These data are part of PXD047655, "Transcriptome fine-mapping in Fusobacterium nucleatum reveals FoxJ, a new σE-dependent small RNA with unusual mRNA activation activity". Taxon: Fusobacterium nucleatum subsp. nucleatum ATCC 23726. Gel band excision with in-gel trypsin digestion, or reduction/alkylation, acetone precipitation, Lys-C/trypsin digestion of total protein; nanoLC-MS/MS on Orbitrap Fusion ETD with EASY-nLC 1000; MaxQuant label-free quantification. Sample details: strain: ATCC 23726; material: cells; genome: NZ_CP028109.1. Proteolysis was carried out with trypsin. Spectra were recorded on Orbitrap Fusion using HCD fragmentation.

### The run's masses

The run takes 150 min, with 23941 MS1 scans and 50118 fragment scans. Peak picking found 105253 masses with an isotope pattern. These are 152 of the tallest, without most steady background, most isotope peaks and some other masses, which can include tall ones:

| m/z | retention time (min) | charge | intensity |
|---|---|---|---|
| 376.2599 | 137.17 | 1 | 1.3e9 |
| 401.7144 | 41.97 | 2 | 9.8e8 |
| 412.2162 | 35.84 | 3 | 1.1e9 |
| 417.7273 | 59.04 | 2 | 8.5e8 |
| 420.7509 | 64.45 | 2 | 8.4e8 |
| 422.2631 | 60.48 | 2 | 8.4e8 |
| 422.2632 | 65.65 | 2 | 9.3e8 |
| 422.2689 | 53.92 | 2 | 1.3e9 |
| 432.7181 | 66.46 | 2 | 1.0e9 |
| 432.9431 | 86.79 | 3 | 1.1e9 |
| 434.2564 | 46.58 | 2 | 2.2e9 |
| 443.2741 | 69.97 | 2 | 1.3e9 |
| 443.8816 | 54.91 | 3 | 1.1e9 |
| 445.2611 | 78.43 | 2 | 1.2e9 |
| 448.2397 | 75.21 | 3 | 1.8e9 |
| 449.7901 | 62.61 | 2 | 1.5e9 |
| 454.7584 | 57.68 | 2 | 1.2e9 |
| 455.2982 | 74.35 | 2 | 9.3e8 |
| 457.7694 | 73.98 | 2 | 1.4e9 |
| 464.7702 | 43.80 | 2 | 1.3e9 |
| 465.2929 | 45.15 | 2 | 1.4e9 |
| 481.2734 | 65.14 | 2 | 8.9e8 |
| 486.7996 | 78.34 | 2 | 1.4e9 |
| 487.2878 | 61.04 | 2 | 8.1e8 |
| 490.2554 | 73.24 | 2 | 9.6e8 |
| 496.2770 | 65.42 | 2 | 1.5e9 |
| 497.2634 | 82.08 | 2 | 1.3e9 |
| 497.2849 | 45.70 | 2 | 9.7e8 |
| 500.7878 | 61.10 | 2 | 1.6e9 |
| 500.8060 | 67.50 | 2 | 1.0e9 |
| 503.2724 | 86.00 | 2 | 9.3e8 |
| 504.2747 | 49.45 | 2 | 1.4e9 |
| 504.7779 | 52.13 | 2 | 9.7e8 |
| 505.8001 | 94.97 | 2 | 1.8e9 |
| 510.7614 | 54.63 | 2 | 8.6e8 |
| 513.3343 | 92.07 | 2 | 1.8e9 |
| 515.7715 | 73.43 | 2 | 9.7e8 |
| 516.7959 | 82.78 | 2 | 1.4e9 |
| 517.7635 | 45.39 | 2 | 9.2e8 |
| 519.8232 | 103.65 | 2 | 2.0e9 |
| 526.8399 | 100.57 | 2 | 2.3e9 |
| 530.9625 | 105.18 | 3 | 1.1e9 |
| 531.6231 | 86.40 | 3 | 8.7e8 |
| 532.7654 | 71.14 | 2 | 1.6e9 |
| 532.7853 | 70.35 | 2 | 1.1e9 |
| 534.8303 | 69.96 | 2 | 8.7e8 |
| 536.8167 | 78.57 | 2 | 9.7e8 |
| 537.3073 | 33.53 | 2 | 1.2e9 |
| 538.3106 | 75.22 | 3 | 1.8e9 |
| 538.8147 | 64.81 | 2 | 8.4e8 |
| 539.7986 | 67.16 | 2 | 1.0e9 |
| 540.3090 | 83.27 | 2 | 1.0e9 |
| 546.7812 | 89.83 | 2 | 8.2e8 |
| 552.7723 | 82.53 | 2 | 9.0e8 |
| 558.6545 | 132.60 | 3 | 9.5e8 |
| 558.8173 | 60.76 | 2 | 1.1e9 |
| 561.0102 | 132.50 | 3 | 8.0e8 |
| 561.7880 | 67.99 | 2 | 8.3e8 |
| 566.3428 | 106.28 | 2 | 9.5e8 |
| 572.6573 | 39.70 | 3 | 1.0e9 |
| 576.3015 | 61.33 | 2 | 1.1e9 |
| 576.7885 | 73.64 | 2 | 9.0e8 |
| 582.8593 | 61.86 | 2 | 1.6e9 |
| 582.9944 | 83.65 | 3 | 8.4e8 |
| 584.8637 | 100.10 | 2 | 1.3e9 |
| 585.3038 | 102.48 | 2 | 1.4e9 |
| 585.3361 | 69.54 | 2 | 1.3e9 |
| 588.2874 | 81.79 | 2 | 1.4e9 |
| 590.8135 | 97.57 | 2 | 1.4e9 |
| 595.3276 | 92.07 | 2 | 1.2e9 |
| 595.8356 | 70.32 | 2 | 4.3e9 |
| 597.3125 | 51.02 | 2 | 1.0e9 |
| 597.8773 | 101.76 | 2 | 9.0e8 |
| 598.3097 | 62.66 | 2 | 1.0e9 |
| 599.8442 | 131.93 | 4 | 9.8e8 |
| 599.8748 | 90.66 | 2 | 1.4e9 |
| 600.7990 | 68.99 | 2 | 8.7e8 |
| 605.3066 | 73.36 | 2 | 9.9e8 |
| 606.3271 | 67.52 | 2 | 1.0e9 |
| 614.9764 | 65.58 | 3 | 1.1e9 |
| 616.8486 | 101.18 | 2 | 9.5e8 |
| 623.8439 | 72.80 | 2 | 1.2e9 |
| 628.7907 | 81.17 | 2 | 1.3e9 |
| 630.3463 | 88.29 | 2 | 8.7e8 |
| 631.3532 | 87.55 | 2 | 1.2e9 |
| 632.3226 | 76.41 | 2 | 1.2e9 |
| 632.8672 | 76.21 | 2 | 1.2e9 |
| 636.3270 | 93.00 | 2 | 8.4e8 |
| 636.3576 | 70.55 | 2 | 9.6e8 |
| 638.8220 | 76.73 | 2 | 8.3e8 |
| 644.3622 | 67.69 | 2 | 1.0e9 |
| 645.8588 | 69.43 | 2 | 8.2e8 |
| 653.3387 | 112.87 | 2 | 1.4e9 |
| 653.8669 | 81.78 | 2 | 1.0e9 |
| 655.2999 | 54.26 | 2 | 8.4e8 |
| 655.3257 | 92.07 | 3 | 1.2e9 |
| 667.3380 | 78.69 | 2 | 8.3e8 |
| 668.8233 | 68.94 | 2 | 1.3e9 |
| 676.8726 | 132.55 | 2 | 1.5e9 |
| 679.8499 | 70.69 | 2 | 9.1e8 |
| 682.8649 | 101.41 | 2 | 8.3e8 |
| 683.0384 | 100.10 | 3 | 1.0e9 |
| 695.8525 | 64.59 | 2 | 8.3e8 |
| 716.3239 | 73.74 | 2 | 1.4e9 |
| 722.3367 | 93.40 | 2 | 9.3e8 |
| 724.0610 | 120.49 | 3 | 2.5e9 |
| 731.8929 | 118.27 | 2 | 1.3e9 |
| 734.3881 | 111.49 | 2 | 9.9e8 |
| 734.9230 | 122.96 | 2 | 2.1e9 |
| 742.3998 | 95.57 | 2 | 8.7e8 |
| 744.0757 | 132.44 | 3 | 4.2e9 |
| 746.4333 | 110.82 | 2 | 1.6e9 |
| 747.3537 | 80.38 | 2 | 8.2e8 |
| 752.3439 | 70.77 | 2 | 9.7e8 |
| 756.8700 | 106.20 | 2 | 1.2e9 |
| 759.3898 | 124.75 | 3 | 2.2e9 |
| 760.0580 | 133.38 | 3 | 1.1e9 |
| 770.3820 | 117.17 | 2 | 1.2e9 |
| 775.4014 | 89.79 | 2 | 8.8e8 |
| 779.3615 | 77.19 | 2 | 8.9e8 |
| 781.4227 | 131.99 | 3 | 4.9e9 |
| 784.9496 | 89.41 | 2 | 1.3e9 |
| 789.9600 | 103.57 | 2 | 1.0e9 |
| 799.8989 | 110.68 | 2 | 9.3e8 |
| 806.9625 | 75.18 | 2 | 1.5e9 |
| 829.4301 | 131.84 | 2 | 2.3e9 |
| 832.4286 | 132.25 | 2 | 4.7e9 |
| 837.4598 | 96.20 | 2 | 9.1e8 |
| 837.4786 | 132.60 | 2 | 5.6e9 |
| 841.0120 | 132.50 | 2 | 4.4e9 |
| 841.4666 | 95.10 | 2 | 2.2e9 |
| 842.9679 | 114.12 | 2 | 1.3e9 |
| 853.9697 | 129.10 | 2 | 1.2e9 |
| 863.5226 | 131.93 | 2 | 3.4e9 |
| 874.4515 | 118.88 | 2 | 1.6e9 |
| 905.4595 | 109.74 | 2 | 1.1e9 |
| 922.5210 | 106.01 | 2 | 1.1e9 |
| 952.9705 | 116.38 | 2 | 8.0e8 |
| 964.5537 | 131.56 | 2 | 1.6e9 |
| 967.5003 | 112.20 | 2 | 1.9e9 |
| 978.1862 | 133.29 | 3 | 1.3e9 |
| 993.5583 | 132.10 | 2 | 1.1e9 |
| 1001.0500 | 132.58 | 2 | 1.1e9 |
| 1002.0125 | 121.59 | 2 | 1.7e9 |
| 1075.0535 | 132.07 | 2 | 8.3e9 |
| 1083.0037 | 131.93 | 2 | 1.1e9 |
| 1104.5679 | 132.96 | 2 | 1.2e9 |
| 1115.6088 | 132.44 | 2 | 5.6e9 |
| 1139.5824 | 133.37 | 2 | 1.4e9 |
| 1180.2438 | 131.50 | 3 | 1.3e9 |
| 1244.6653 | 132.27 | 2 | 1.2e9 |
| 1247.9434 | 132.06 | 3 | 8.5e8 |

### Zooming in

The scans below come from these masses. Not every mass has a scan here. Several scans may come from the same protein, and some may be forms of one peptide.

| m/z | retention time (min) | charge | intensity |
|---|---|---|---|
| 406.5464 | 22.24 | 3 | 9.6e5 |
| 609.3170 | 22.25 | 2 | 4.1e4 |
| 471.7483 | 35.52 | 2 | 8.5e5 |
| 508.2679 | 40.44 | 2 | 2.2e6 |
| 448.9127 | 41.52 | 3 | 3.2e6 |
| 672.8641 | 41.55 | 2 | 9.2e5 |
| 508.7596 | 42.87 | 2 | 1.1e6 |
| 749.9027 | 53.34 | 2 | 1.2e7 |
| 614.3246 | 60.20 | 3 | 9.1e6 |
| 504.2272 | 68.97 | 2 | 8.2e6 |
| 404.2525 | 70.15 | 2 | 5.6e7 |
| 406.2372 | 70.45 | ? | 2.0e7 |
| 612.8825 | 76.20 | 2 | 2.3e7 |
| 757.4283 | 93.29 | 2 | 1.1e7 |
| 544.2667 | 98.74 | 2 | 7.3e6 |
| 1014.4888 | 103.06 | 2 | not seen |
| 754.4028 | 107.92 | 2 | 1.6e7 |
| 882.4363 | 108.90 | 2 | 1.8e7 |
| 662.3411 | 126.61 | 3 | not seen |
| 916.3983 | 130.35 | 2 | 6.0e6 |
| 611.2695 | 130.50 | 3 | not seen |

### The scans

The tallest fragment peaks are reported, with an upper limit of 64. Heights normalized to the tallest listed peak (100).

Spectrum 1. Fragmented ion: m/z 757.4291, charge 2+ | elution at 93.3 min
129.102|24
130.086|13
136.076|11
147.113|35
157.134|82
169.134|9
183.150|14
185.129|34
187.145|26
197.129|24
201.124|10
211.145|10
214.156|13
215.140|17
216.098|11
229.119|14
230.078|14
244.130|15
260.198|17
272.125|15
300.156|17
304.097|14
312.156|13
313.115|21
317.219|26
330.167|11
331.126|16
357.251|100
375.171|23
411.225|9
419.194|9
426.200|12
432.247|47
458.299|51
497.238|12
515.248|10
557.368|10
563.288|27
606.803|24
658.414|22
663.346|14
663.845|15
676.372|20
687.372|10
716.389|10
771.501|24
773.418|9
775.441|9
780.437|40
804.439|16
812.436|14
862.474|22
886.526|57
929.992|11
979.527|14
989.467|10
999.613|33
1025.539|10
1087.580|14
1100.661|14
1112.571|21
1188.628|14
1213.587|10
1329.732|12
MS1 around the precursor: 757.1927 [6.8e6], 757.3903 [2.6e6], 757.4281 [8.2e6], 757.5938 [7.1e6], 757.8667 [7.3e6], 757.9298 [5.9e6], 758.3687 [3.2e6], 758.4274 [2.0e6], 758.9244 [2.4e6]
Leading candidate: ALDNTIDLTVTPLK (99%)
Interpreted peaks:
y1-H2O 129.102
y1-NH3 130.086
y1 147.113
a2 157.134
int PL-CO 183.150
b2 185.129
int TI-CO 187.145
int TI-H2O 197.129
int TV 201.124
int PL 211.145
int TI 215.140
int NT 216.098
int LD 229.119
int DN 230.078
y2 260.198
b3 300.156
int TID-H2O 312.156
int DNT-H2O 313.115
int TID 330.167
int DNT 331.126
y3 357.251
y4 458.299
b5-H2O 497.238
b5 515.248
y5 557.368
y6 658.414
y7 771.501
y8 886.526
y9 999.613
y10 1100.661
y12 1329.732

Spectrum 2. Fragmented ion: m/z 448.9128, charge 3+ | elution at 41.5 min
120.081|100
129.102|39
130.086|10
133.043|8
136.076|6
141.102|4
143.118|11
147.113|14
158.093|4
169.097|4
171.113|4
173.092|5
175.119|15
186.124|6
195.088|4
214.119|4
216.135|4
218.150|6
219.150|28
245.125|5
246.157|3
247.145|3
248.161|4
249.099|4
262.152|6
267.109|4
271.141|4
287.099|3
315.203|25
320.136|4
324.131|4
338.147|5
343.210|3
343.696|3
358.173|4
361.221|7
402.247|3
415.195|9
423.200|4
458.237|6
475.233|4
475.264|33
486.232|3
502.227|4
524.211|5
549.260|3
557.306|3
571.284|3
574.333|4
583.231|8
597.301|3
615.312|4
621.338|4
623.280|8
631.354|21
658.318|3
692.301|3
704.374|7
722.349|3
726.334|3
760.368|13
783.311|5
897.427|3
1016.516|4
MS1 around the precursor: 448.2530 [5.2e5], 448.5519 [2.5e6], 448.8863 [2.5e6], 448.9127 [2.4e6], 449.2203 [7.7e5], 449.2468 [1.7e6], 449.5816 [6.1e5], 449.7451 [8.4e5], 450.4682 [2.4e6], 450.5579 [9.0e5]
Leading candidate: ISKN(deam)GGGVGVNVSR (90%)
Interpreted peaks:
y1-NH3 158.093
y1 175.119
int GGV 214.119
y2-NH3 245.125
y2 262.152
int GVN 271.141
int N(deam)GGG 287.099
y3-H2O 343.210
int KN(deam)GG 358.173
y3 361.221
y4-NH3 458.237
y4 475.264
y5-NH3 557.306
y5 574.333
b7-H2O 597.301
b7 615.312
y6 631.354
y11 1016.516

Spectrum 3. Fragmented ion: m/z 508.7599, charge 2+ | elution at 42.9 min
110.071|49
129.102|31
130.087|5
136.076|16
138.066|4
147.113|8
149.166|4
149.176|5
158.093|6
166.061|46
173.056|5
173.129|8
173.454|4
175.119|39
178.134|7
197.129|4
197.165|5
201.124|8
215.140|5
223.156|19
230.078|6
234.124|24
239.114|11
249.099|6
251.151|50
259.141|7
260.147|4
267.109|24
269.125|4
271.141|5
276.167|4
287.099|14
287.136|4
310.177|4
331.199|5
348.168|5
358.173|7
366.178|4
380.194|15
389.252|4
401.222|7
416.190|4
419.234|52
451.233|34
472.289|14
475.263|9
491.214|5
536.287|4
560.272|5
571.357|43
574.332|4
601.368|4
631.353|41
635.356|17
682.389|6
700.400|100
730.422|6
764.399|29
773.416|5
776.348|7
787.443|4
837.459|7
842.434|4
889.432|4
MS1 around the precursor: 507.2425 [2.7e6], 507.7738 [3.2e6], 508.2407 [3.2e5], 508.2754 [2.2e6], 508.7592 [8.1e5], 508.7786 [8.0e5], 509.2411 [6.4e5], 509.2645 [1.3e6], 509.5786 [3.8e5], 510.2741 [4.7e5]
Compared with scan 2, this peptide measures about 328.21 Da lighter. Recurring here: scan 2's y1, y4, y5 and y6. Moved by the same mass: scan 2's b7 to 287.099 (b4 here).
Leading candidate: N(deam)GGGVGVNVSR (90%)
Interpreted peaks:
y1-NH3 158.093
b2 173.056
y1 175.119
b3 230.078
b4 287.099
y4 475.263
y5 574.332
y6 631.353
y7 730.422
y8 787.443

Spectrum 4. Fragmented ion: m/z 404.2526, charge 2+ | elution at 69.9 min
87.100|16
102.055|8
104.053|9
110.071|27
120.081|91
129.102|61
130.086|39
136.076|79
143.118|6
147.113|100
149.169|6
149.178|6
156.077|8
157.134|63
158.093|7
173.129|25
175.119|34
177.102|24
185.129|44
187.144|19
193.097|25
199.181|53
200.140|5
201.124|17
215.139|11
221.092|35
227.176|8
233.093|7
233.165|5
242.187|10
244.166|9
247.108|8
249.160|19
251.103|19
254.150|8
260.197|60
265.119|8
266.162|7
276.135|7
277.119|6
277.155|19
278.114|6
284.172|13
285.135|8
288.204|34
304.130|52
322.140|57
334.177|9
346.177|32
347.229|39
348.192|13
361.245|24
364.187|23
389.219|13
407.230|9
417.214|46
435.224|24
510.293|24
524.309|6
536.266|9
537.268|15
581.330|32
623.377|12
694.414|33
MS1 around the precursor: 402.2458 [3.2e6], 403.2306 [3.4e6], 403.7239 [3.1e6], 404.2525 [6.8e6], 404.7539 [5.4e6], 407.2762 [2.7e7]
Leading candidate: IALYSIK (75%) / ILGYTLK (20%)
Interpreted peaks for the first candidate:
y1-H2O 129.102
y1-NH3 130.086
Imm-Y 136.076
y1 147.113
a2 157.134
b2 185.129
y2-H2O 242.187
y2 260.197
int LYS-H2O 346.177
y3 347.229
int ALY 348.192
int LYS 364.187
int ALYS 435.224
y4 510.293
y5 623.377
y6 694.414

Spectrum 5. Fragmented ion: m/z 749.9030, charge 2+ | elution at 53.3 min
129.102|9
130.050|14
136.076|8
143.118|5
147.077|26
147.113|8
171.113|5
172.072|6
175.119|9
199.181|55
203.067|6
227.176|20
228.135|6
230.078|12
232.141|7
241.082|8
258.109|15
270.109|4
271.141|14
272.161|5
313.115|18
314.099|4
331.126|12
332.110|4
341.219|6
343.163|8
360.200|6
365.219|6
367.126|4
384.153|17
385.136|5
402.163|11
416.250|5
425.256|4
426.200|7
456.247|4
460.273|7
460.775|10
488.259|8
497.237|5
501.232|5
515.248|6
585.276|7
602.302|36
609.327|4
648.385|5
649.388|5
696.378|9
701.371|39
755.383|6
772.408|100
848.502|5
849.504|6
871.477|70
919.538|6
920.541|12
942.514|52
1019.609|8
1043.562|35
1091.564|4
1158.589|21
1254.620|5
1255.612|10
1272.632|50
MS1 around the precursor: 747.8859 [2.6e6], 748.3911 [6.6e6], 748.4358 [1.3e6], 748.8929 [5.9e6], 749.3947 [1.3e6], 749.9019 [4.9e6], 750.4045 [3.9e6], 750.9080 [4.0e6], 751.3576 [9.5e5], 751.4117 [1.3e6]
Leading candidate: IINDTAVAVNQQGR (99%)
Interpreted peaks:
int AV-CO 143.118
int AV 171.113
y1 175.119
a2 199.181
b2 227.176
int IN 228.135
int ND 230.078
y2 232.141
int TAV 272.161
int NDT-H2O 313.115
int NDT 331.126
b3 341.219
int IND 343.163
y3 360.200
int NDTA 402.163
b4 456.247
y4 488.259
y5-NH3 585.276
y5 602.302
y6 701.371
y7-NH3 755.383
y7 772.408
y8 871.477
y9 942.514
y10 1043.562
y11 1158.589
y12-H2O 1254.620
y12-NH3 1255.612
y12 1272.632

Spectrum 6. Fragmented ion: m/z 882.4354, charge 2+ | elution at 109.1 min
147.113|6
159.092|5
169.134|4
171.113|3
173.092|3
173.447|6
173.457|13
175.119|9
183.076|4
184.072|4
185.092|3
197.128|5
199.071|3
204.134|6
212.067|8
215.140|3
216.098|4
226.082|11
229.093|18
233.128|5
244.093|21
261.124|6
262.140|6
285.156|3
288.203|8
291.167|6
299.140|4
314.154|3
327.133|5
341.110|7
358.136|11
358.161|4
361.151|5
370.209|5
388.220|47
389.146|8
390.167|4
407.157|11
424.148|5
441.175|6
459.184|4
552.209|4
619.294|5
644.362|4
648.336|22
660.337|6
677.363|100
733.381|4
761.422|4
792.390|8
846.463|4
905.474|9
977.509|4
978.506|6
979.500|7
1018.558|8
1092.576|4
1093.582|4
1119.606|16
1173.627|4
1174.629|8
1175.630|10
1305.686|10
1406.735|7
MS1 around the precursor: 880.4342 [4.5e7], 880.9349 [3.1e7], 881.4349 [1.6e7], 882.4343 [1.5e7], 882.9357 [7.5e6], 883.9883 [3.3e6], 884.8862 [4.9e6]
Leading candidate: NNETWTLLDPYEIR (99%)
Interpreted peaks:
Imm-W 159.092
y1 175.119
int TL-H2O 197.128
b2-NH3 212.067
int TL 215.140
b2 229.093
int PY-CO 233.128
int PY 261.124
y2 288.203
b3-NH3 341.110
b3 358.136
int PYE 390.167
b4-H2O 441.175
b4 459.184
y5-NH3 660.337
y5 677.363
y6 792.390
y7 905.474
y8 1018.558
y9 1119.606
y10 1305.686
y11 1406.735
Looks chimeric with: ENYYVLSMLPYPSGK [z=2] - y1 147.113, y2 204.134, b2 244.093, y3 291.167, y4 388.220, b3 407.157, y6 648.336, y7 761.422, y10 1092.576

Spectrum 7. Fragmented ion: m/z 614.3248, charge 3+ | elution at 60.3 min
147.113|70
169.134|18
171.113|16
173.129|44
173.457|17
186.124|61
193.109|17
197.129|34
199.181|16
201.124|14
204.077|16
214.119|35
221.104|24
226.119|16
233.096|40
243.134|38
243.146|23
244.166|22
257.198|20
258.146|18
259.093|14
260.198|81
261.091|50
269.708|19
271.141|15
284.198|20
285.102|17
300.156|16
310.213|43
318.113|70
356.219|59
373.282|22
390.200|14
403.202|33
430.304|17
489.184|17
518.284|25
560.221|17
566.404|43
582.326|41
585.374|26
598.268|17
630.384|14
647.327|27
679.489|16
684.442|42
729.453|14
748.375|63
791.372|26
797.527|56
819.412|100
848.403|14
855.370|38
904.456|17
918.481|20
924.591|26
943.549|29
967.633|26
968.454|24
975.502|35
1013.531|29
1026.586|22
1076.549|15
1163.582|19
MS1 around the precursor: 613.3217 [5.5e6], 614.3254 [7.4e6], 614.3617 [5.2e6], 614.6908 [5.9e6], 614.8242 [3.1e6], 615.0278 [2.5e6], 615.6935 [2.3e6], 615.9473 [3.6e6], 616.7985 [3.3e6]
Leading candidate: unassigned
Seems to contain ions of: KKPVIISTGVATEEEIK [z=3] - y1 147.113, b2 257.198, y2 260.198, y4 518.284, b5 566.404, y5 647.327, b6 679.489, y6 748.375, y7 819.412, y8 918.481, b9 924.591, y9 975.502, y10 1076.549, y11 1163.582

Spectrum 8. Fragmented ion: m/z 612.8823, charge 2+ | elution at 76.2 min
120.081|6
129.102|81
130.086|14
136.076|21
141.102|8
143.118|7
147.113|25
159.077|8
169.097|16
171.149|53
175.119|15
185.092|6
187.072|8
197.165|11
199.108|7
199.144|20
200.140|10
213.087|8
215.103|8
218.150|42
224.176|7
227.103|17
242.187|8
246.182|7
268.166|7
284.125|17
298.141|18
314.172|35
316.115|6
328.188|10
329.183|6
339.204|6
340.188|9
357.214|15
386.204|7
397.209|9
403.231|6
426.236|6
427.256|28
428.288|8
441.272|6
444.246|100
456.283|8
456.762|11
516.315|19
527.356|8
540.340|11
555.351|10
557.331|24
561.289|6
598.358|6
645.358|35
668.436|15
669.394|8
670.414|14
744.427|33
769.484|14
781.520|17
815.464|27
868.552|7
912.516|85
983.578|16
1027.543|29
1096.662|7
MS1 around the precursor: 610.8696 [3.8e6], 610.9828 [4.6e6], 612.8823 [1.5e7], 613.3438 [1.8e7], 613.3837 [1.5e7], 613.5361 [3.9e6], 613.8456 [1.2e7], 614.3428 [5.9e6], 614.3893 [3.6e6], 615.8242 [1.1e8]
Leading candidate: KLDVVILPEAK (99%)
Interpreted peaks:
y1-H2O 129.102
y1-NH3 130.086
y1 147.113
y2-H2O 200.140
y2 218.150
b2-H2O 224.176
b2 242.187
int PEA 298.141
int LDV 328.188
y3-H2O 329.183
b3-H2O 339.204
b3-NH3 340.188
b3 357.214
y4-H2O 426.236
int LDVV 427.256
a4 428.288
y4 444.246
b4 456.283
a5 527.356
b5 555.351
y5 557.331
b6 668.436
y6 670.414
y7 769.484
b7 781.520
y8 868.552
y9 983.578
y10 1096.662
Looks chimeric with: VVDPAVEIVER [z=2] - y1 175.119, b2 199.144, b3 314.172, y3 403.231, y4 516.315, y5 645.358, y6 744.427, y7 815.464, y8 912.516, y9 1027.543

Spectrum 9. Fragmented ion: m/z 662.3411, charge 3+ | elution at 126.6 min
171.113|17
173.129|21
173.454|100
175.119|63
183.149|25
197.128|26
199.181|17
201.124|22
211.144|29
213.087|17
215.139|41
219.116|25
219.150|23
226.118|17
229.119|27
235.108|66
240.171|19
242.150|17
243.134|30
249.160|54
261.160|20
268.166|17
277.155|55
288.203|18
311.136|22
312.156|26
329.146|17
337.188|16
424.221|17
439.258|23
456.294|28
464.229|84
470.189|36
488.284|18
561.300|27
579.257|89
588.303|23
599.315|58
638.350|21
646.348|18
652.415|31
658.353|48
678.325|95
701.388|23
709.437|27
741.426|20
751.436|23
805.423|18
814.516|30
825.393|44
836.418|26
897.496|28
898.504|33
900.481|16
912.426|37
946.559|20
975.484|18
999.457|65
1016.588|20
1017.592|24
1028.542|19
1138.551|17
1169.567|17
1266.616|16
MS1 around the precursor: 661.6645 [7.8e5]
Leading candidate: YLVETIPGISSFVDMASR (99%)
Interpreted peaks:
y1 175.119
a2 249.160
int IPG 268.166
b2 277.155
y4 464.229
y5 579.257
b5-H2O 588.303
y6 678.325
b6-H2O 701.388
y7 825.393
y8 912.426
y9 999.457
y11 1169.567
y12 1266.616

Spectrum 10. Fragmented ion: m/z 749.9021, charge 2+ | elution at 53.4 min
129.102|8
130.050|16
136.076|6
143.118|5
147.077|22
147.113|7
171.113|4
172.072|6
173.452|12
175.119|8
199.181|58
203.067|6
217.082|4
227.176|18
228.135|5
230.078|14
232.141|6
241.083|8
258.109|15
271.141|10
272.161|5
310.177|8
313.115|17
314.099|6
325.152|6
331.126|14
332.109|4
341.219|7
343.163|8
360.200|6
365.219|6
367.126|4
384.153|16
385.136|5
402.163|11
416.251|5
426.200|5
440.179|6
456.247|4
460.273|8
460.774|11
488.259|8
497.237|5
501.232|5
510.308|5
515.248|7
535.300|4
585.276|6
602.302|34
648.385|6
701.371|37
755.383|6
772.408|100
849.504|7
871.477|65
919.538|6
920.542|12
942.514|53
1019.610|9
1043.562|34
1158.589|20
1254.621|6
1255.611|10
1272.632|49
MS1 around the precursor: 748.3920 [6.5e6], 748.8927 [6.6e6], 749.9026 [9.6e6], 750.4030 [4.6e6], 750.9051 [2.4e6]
Same precursor as scan 5 and at about the same time. Recurring here: scan 5's y5, y6, y7, y8, y9, y10, y11 and y12.
Leading candidate: IINDTAVAVNQQGR (99%)
Interpreted peaks:
int AV-CO 143.118
int AV 171.113
y1 175.119
a2 199.181
int DT 217.082
b2 227.176
int IN 228.135
int ND 230.078
y2 232.141
int TAV 272.161
int NDT-H2O 313.115
int NDT 331.126
b3 341.219
int IND 343.163
y3 360.200
int NDTA 402.163
b4 456.247
y4 488.259
y5-NH3 585.276
y5 602.302
y6 701.371
y7-NH3 755.383
y7 772.408
y8 871.477
y9 942.514
y10 1043.562
y11 1158.589
y12-H2O 1254.621
y12-NH3 1255.611
y12 1272.632

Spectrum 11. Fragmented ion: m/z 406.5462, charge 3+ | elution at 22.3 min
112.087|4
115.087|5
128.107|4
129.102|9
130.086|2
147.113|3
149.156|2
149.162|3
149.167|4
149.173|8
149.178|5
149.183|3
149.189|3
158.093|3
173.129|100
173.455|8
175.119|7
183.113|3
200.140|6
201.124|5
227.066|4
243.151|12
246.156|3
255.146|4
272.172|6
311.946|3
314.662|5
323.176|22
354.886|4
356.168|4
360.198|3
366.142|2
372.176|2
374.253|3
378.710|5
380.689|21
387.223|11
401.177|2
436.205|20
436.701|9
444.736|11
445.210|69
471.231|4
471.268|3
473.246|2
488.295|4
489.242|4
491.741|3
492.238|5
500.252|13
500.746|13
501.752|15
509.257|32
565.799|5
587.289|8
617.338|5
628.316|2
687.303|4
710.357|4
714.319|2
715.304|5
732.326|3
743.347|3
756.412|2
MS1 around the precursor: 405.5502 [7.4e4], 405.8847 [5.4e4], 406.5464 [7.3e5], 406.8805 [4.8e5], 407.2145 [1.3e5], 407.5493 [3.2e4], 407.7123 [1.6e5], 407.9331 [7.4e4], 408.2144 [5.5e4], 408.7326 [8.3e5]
Leading candidate: SLEDRENARK (99%)
Interpreted peaks:
Imm-R-NH3 112.087
y1-H2O 129.102
y1-NH3 130.086
y1 147.113
a2 173.129
b2-H2O 183.113
b2 201.124
y3 374.253
y6-NH3²⁺ 378.710
y6²⁺ 387.223
int EDR 401.177
y7²⁺ 444.736
int RENA 471.231
y4-NH3 471.268
y4 488.295
y8-H2O²⁺ 500.252
y8-NH3²⁺ 500.746
y8²⁺ 509.257
y9²⁺ 565.799
y5 617.338
y6-NH3 756.412

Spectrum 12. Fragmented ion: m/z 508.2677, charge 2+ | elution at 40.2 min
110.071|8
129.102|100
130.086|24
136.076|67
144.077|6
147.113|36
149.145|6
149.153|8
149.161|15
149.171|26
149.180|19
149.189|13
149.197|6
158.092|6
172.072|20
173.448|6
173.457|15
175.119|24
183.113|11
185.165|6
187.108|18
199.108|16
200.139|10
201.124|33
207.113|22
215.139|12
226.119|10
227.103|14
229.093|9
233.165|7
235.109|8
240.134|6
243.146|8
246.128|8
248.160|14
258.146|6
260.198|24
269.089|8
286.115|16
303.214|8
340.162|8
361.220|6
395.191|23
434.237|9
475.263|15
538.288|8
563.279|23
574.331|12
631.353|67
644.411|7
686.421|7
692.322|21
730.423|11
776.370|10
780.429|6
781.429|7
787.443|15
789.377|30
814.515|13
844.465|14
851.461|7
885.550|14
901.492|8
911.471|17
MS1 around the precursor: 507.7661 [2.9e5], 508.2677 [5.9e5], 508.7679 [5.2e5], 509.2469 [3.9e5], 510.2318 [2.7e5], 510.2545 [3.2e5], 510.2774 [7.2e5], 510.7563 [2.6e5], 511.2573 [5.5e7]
Compared with scan 3, the neutral mass is about 0.98 Da lighter. Recurring here: scan 3's y1, y4, y5, y6, y7 and y8. Shifted by that mass: scan 3's b2 to 172.072, b3 to 229.093, b4 to 286.115.
Leading candidate: NGGGVGVNVSR (99%)
Interpreted peaks:
a2 144.077
y1-NH3 158.092
b2 172.072
y1 175.119
b3 229.093
b4-NH3 269.089
b4 286.115
y3 361.220
y4 475.263
y5 574.331
y6 631.353
y7 730.423
y8 787.443
y9 844.465
y10 901.492
Looks chimeric with: DIPEESATR [z=2] - y4 434.237, y5 563.279, y6 692.322, y7 789.377

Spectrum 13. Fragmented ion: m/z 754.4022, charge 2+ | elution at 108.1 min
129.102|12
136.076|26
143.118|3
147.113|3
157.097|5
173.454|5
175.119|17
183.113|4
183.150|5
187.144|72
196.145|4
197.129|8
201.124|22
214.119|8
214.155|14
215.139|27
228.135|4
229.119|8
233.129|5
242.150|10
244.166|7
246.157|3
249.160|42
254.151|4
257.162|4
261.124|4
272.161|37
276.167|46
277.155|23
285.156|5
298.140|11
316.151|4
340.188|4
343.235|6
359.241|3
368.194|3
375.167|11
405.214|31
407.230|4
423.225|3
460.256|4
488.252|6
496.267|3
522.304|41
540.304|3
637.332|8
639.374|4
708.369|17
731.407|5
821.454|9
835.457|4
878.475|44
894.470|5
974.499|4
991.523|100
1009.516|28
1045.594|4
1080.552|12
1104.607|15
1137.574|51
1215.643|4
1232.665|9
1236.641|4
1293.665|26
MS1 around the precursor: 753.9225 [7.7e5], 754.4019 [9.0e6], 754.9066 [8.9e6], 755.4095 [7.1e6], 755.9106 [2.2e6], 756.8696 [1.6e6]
Leading candidate: TIGVGAMGLADYLAR (99%)
Interpreted peaks:
int GV-CO 129.102
Imm-Y 136.076
int GV 157.097
y1 175.119
a2 187.144
b2-H2O 197.129
int GVG 214.119
b2 215.139
int VGA 228.135
int GLA 242.150
a3 244.166
y2 246.157
b3-H2O 254.151
b3 272.161
int GVGA 285.156
y3 359.241
y4 522.304
y5 637.332
y6 708.369
y7 821.454
y8 878.475
y9 1009.516
y10 1080.552
y11 1137.574
y12 1236.641
y13 1293.665
Looks chimeric with: YIQIPYNILDTR [z=2] - y2 276.167, b2 277.155, b3 405.214, y6 731.407, y7 894.470, y8 991.523, y9 1104.607, y10 1232.665

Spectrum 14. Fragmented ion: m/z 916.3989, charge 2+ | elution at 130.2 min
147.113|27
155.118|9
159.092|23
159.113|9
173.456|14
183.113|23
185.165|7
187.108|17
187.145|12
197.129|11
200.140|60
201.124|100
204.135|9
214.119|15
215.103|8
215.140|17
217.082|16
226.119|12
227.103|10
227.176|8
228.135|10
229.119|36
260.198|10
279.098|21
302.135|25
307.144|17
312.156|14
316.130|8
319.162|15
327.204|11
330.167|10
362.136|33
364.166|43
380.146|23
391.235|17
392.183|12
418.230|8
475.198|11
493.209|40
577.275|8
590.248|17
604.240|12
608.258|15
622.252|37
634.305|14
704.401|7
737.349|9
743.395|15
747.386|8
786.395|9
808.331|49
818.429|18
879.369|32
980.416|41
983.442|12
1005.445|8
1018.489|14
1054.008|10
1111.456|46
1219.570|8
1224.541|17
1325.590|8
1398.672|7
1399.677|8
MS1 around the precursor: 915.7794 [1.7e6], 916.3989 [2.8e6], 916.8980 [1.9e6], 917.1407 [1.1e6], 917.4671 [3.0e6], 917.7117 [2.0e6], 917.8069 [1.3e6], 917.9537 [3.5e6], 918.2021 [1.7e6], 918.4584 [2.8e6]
Leading candidate: DIYDTLMTAWEEGC(cam)K (99%)
Interpreted peaks:
y1 147.113
Imm-W 159.092
int TL-CO 187.145
int TL-H2O 197.129
a2 201.124
int TL 215.140
int DT 217.082
b2 229.119
int YD 279.098
y2 307.144
int DTL-H2O 312.156
int WE 316.130
int DTL 330.167
int YDT-H2O 362.136
y3 364.166
int YDT 380.146
b3 392.183
y4-H2O 475.198
y4 493.209
b5-H2O 590.248
y5-H2O 604.240
b5 608.258
y5 622.252
y6 808.331
y7 879.369
y8 980.416
y9 1111.456
y10 1224.541
y11 1325.590

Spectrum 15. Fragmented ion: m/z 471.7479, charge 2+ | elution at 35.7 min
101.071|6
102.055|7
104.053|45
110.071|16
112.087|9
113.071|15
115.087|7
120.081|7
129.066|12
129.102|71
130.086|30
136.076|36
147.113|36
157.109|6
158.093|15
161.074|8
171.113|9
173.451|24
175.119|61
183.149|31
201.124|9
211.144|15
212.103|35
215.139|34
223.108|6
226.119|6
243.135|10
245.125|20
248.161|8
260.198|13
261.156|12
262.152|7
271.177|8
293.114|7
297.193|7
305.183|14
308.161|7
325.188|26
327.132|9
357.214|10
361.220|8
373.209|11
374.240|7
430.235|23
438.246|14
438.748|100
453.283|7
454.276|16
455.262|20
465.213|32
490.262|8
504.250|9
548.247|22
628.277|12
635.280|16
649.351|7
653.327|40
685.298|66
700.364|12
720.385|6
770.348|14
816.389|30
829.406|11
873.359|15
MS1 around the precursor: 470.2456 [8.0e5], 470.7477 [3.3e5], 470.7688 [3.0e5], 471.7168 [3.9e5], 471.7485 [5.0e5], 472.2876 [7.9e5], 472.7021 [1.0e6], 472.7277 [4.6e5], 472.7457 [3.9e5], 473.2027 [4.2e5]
Leading candidate: IENDPNIK (85%)
Interpreted peaks:
Imm-E 102.055
y1-H2O 129.102
y1-NH3 130.086
y1 147.113
a2 215.139
b2 243.135
y2 260.198
y3-NH3 357.214
y3 374.240
y4-H2O 453.283
y6 700.364
y7 829.406
Looks chimeric with: AGMGYC(cam)GTK [z=2] - b2 129.066, y2 248.161, y3 305.183, y4 465.213, y5 628.277, y6 685.298, y8 873.359

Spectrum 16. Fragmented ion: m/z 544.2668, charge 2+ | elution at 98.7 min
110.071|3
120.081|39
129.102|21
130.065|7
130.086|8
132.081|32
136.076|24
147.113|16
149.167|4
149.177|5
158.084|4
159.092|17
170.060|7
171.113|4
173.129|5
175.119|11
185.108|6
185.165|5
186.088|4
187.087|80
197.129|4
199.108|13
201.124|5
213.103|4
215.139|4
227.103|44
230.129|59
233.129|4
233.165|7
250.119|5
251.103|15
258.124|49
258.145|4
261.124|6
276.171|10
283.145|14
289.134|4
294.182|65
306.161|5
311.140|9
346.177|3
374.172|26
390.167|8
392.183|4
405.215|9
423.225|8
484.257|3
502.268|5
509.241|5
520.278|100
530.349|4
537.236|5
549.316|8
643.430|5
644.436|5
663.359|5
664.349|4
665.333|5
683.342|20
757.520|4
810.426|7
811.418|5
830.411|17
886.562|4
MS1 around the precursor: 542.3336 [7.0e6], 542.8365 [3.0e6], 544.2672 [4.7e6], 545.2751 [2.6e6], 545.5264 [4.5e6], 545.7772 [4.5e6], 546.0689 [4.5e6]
Leading candidate: AWFYPEFK (99%)
Interpreted peaks:
Imm-F 120.081
y1-H2O 129.102
y1-NH3 130.086
Imm-Y 136.076
y1 147.113
Imm-W 159.092
int PE-CO 199.108
int PE 227.103
a2 230.129
int YP-CO 233.129
b2 258.124
int YP 261.124
y2-H2O 276.171
int FY-CO 283.145
y2 294.182
int FY 311.140
int PEF 374.172
int YPE 390.167
y3-H2O 405.215
y3 423.225
y4-H2O 502.268
y4 520.278
int FYPE 537.236
y5-H2O 665.333
y5 683.342
y6 830.411

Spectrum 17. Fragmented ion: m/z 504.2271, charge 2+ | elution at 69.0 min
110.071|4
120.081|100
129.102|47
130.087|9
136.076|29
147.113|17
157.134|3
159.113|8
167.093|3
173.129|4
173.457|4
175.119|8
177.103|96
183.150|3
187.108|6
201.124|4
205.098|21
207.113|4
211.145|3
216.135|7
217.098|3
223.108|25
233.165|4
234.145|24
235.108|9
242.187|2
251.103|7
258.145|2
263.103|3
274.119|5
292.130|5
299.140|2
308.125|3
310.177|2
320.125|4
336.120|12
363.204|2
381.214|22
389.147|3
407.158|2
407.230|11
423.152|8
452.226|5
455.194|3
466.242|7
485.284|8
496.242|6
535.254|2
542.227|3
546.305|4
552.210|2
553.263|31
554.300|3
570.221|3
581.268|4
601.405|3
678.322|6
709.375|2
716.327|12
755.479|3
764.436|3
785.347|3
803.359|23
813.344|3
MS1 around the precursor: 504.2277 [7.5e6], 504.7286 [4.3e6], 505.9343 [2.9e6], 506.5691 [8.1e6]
Leading candidate: GFSYGDFSK (99%)
Interpreted peaks:
Imm-F 120.081
y1-H2O 129.102
y1-NH3 130.087
Imm-Y 136.076
y1 147.113
a2 177.103
b2 205.098
int FS-CO 207.113
y2-H2O 216.135
int FS-H2O 217.098
int SY-CO 223.108
y2 234.145
int FS 235.108
int SY 251.103
int DF 263.103
b3-H2O 274.119
b3 292.130
int SYG 308.125
int GDF 320.125
int YGD 336.120
y3-H2O 363.204
y3 381.214
int GDFS 407.158
int SYGD 423.152
b4 455.194
y4 496.242
y5-H2O 535.254
y5 553.263
y6 716.327
y7-H2O 785.347
y7 803.359

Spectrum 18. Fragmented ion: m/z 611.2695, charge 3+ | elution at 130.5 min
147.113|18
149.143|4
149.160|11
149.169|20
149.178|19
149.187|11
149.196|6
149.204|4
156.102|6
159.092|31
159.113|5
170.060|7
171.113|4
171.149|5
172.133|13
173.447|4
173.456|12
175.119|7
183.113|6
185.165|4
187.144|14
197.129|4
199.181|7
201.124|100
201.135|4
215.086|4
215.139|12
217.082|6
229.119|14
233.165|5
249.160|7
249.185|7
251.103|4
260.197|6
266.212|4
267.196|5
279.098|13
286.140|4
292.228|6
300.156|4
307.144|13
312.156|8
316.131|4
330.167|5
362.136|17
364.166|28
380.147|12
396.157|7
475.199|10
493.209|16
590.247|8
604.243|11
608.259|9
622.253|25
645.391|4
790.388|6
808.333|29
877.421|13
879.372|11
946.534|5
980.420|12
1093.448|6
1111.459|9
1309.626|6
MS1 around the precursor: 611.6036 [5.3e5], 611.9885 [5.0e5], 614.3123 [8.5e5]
The same neutral mass as scan 14, in a different charge state and at about the same time. The peaks in common include that scan's y2, y3, y4, y5, y6, y7, y8 and y9.
Leading candidate: DIYDTLMTAWEEGC(cam)K (99%)
Interpreted peaks:
y1 147.113
Imm-W 159.092
int TL-CO 187.144
int TL-H2O 197.129
a2 201.124
int TL 215.139
int DT 217.082
b2 229.119
int YD-CO 251.103
int YD 279.098
y2 307.144
int DTL-H2O 312.156
int WE 316.131
int DTL 330.167
int YDT-H2O 362.136
y3 364.166
int YDT 380.147
y6-NH3²⁺ 396.157
y4-H2O 475.199
y4 493.209
b5-H2O 590.247
y5-H2O 604.243
b5 608.259
y5 622.253
y6 808.333
y7 879.372
y8 980.420
y9-H2O 1093.448
y9 1111.459

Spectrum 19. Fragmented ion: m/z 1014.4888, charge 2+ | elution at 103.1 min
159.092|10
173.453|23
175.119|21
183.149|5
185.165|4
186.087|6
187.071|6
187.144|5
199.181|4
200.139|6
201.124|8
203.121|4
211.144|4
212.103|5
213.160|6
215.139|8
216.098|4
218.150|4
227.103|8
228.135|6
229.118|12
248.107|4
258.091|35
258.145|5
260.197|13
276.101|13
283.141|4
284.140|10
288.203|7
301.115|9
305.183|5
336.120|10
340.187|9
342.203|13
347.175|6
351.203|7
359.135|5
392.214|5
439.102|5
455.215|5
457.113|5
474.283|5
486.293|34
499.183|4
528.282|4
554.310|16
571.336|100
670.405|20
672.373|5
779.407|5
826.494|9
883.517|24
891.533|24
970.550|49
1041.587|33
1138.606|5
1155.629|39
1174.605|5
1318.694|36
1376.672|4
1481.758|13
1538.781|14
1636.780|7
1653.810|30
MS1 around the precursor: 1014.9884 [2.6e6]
Leading candidate: GSMVN(deam)GYYNASGGVVPWIR (90%)
Interpreted peaks:
Imm-W 159.092
y1 175.119
int NA 186.087
int ASG 216.098
a3 248.107
b3-H2O 258.091
b3 276.101
int PW 284.140
y2 288.203
int N(deam)GY 336.120
y3 474.283
int N(deam)GYY 499.183
y4-NH3 554.310
y4 571.336
y5 670.405
y7 826.494
y8 883.517
y9 970.550
y10 1041.587
y11-NH3 1138.606
y11 1155.629
y12 1318.694
y13 1481.758
y14 1538.781
y15-NH3 1636.780
y15 1653.810

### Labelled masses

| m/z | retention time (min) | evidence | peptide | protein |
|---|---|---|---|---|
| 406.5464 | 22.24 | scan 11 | SLEDRENARK | cobI |
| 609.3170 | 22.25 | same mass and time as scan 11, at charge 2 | SLEDRENARK | cobI |
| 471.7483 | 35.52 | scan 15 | IENDPNIK | Ribonucleoside-diphosphate reductase (D5RET2) |
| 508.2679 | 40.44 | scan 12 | NGGGVGVNVSR | Ribonucleoside-diphosphate reductase (D5RET2) |
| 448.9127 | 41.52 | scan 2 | ISKN(deam)GGGVGVNVSR | Ribonucleoside-diphosphate reductase (D5RET2) |
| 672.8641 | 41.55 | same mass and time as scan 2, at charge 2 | ISKN(deam)GGGVGVNVSR | Ribonucleoside-diphosphate reductase (D5RET2) |
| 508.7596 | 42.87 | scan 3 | N(deam)GGGVGVNVSR | Ribonucleoside-diphosphate reductase (D5RET2) |
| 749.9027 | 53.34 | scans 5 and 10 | IINDTAVAVNQQGR | Ribonucleoside-diphosphate reductase (D5RET2) |
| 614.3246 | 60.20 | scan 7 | no label | - |
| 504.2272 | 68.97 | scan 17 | GFSYGDFSK | Ribonucleoside-diphosphate reductase (D5RET2) |
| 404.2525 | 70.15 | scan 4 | IALYSIK (uncertain) | Ribonucleoside-diphosphate reductase (D5RET2), if the peptide is right |
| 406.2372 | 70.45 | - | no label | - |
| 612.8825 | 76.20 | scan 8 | KLDVVILPEAK | cobI |
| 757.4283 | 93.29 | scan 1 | ALDNTIDLTVTPLK | Ribonucleoside-diphosphate reductase (D5RET2) |
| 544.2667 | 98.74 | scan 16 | AWFYPEFK | Ribonucleoside-diphosphate reductase (D5RET2) |
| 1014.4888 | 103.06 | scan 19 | GSMVN(deam)GYYNASGGVVPWIR | Ribonucleoside-diphosphate reductase (D5RET2) |
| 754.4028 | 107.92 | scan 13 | TIGVGAMGLADYLAR | Ribonucleoside-diphosphate reductase (D5RET2) |
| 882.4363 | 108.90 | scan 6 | NNETWTLLDPYEIR | Ribonucleoside-diphosphate reductase (D5RET2) |
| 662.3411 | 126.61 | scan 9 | YLVETIPGISSFVDMASR | cobI |
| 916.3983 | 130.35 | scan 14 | DIYDTLMTAWEEGC(cam)K | Ribonucleoside-diphosphate reductase (D5RET2) |
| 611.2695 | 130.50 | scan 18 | DIYDTLMTAWEEGC(cam)K | Ribonucleoside-diphosphate reductase (D5RET2) |

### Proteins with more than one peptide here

- Scans 1, 2, 3, 5, 6, 10, 12, 13, 14, 15, 16, 17, 18 and 19: 11 peptides of Ribonucleoside-diphosphate reductase (HMPREF0397_1717, D5RET2). These scans cover residues 98-106, 247-260, 265-297, 349-362, 384-391, 500-513, 524-538, 670-677 and 715-729 of its 755 residues. Scan 4 may belong here too.
- Scans 8, 9 and 11: 3 peptides of Cobalt-precorrin-2 C(20)-methyltransferase (cobI, D5RA02). These scans cover residues 28-38, 69-78 and 119-136 of its 240 residues.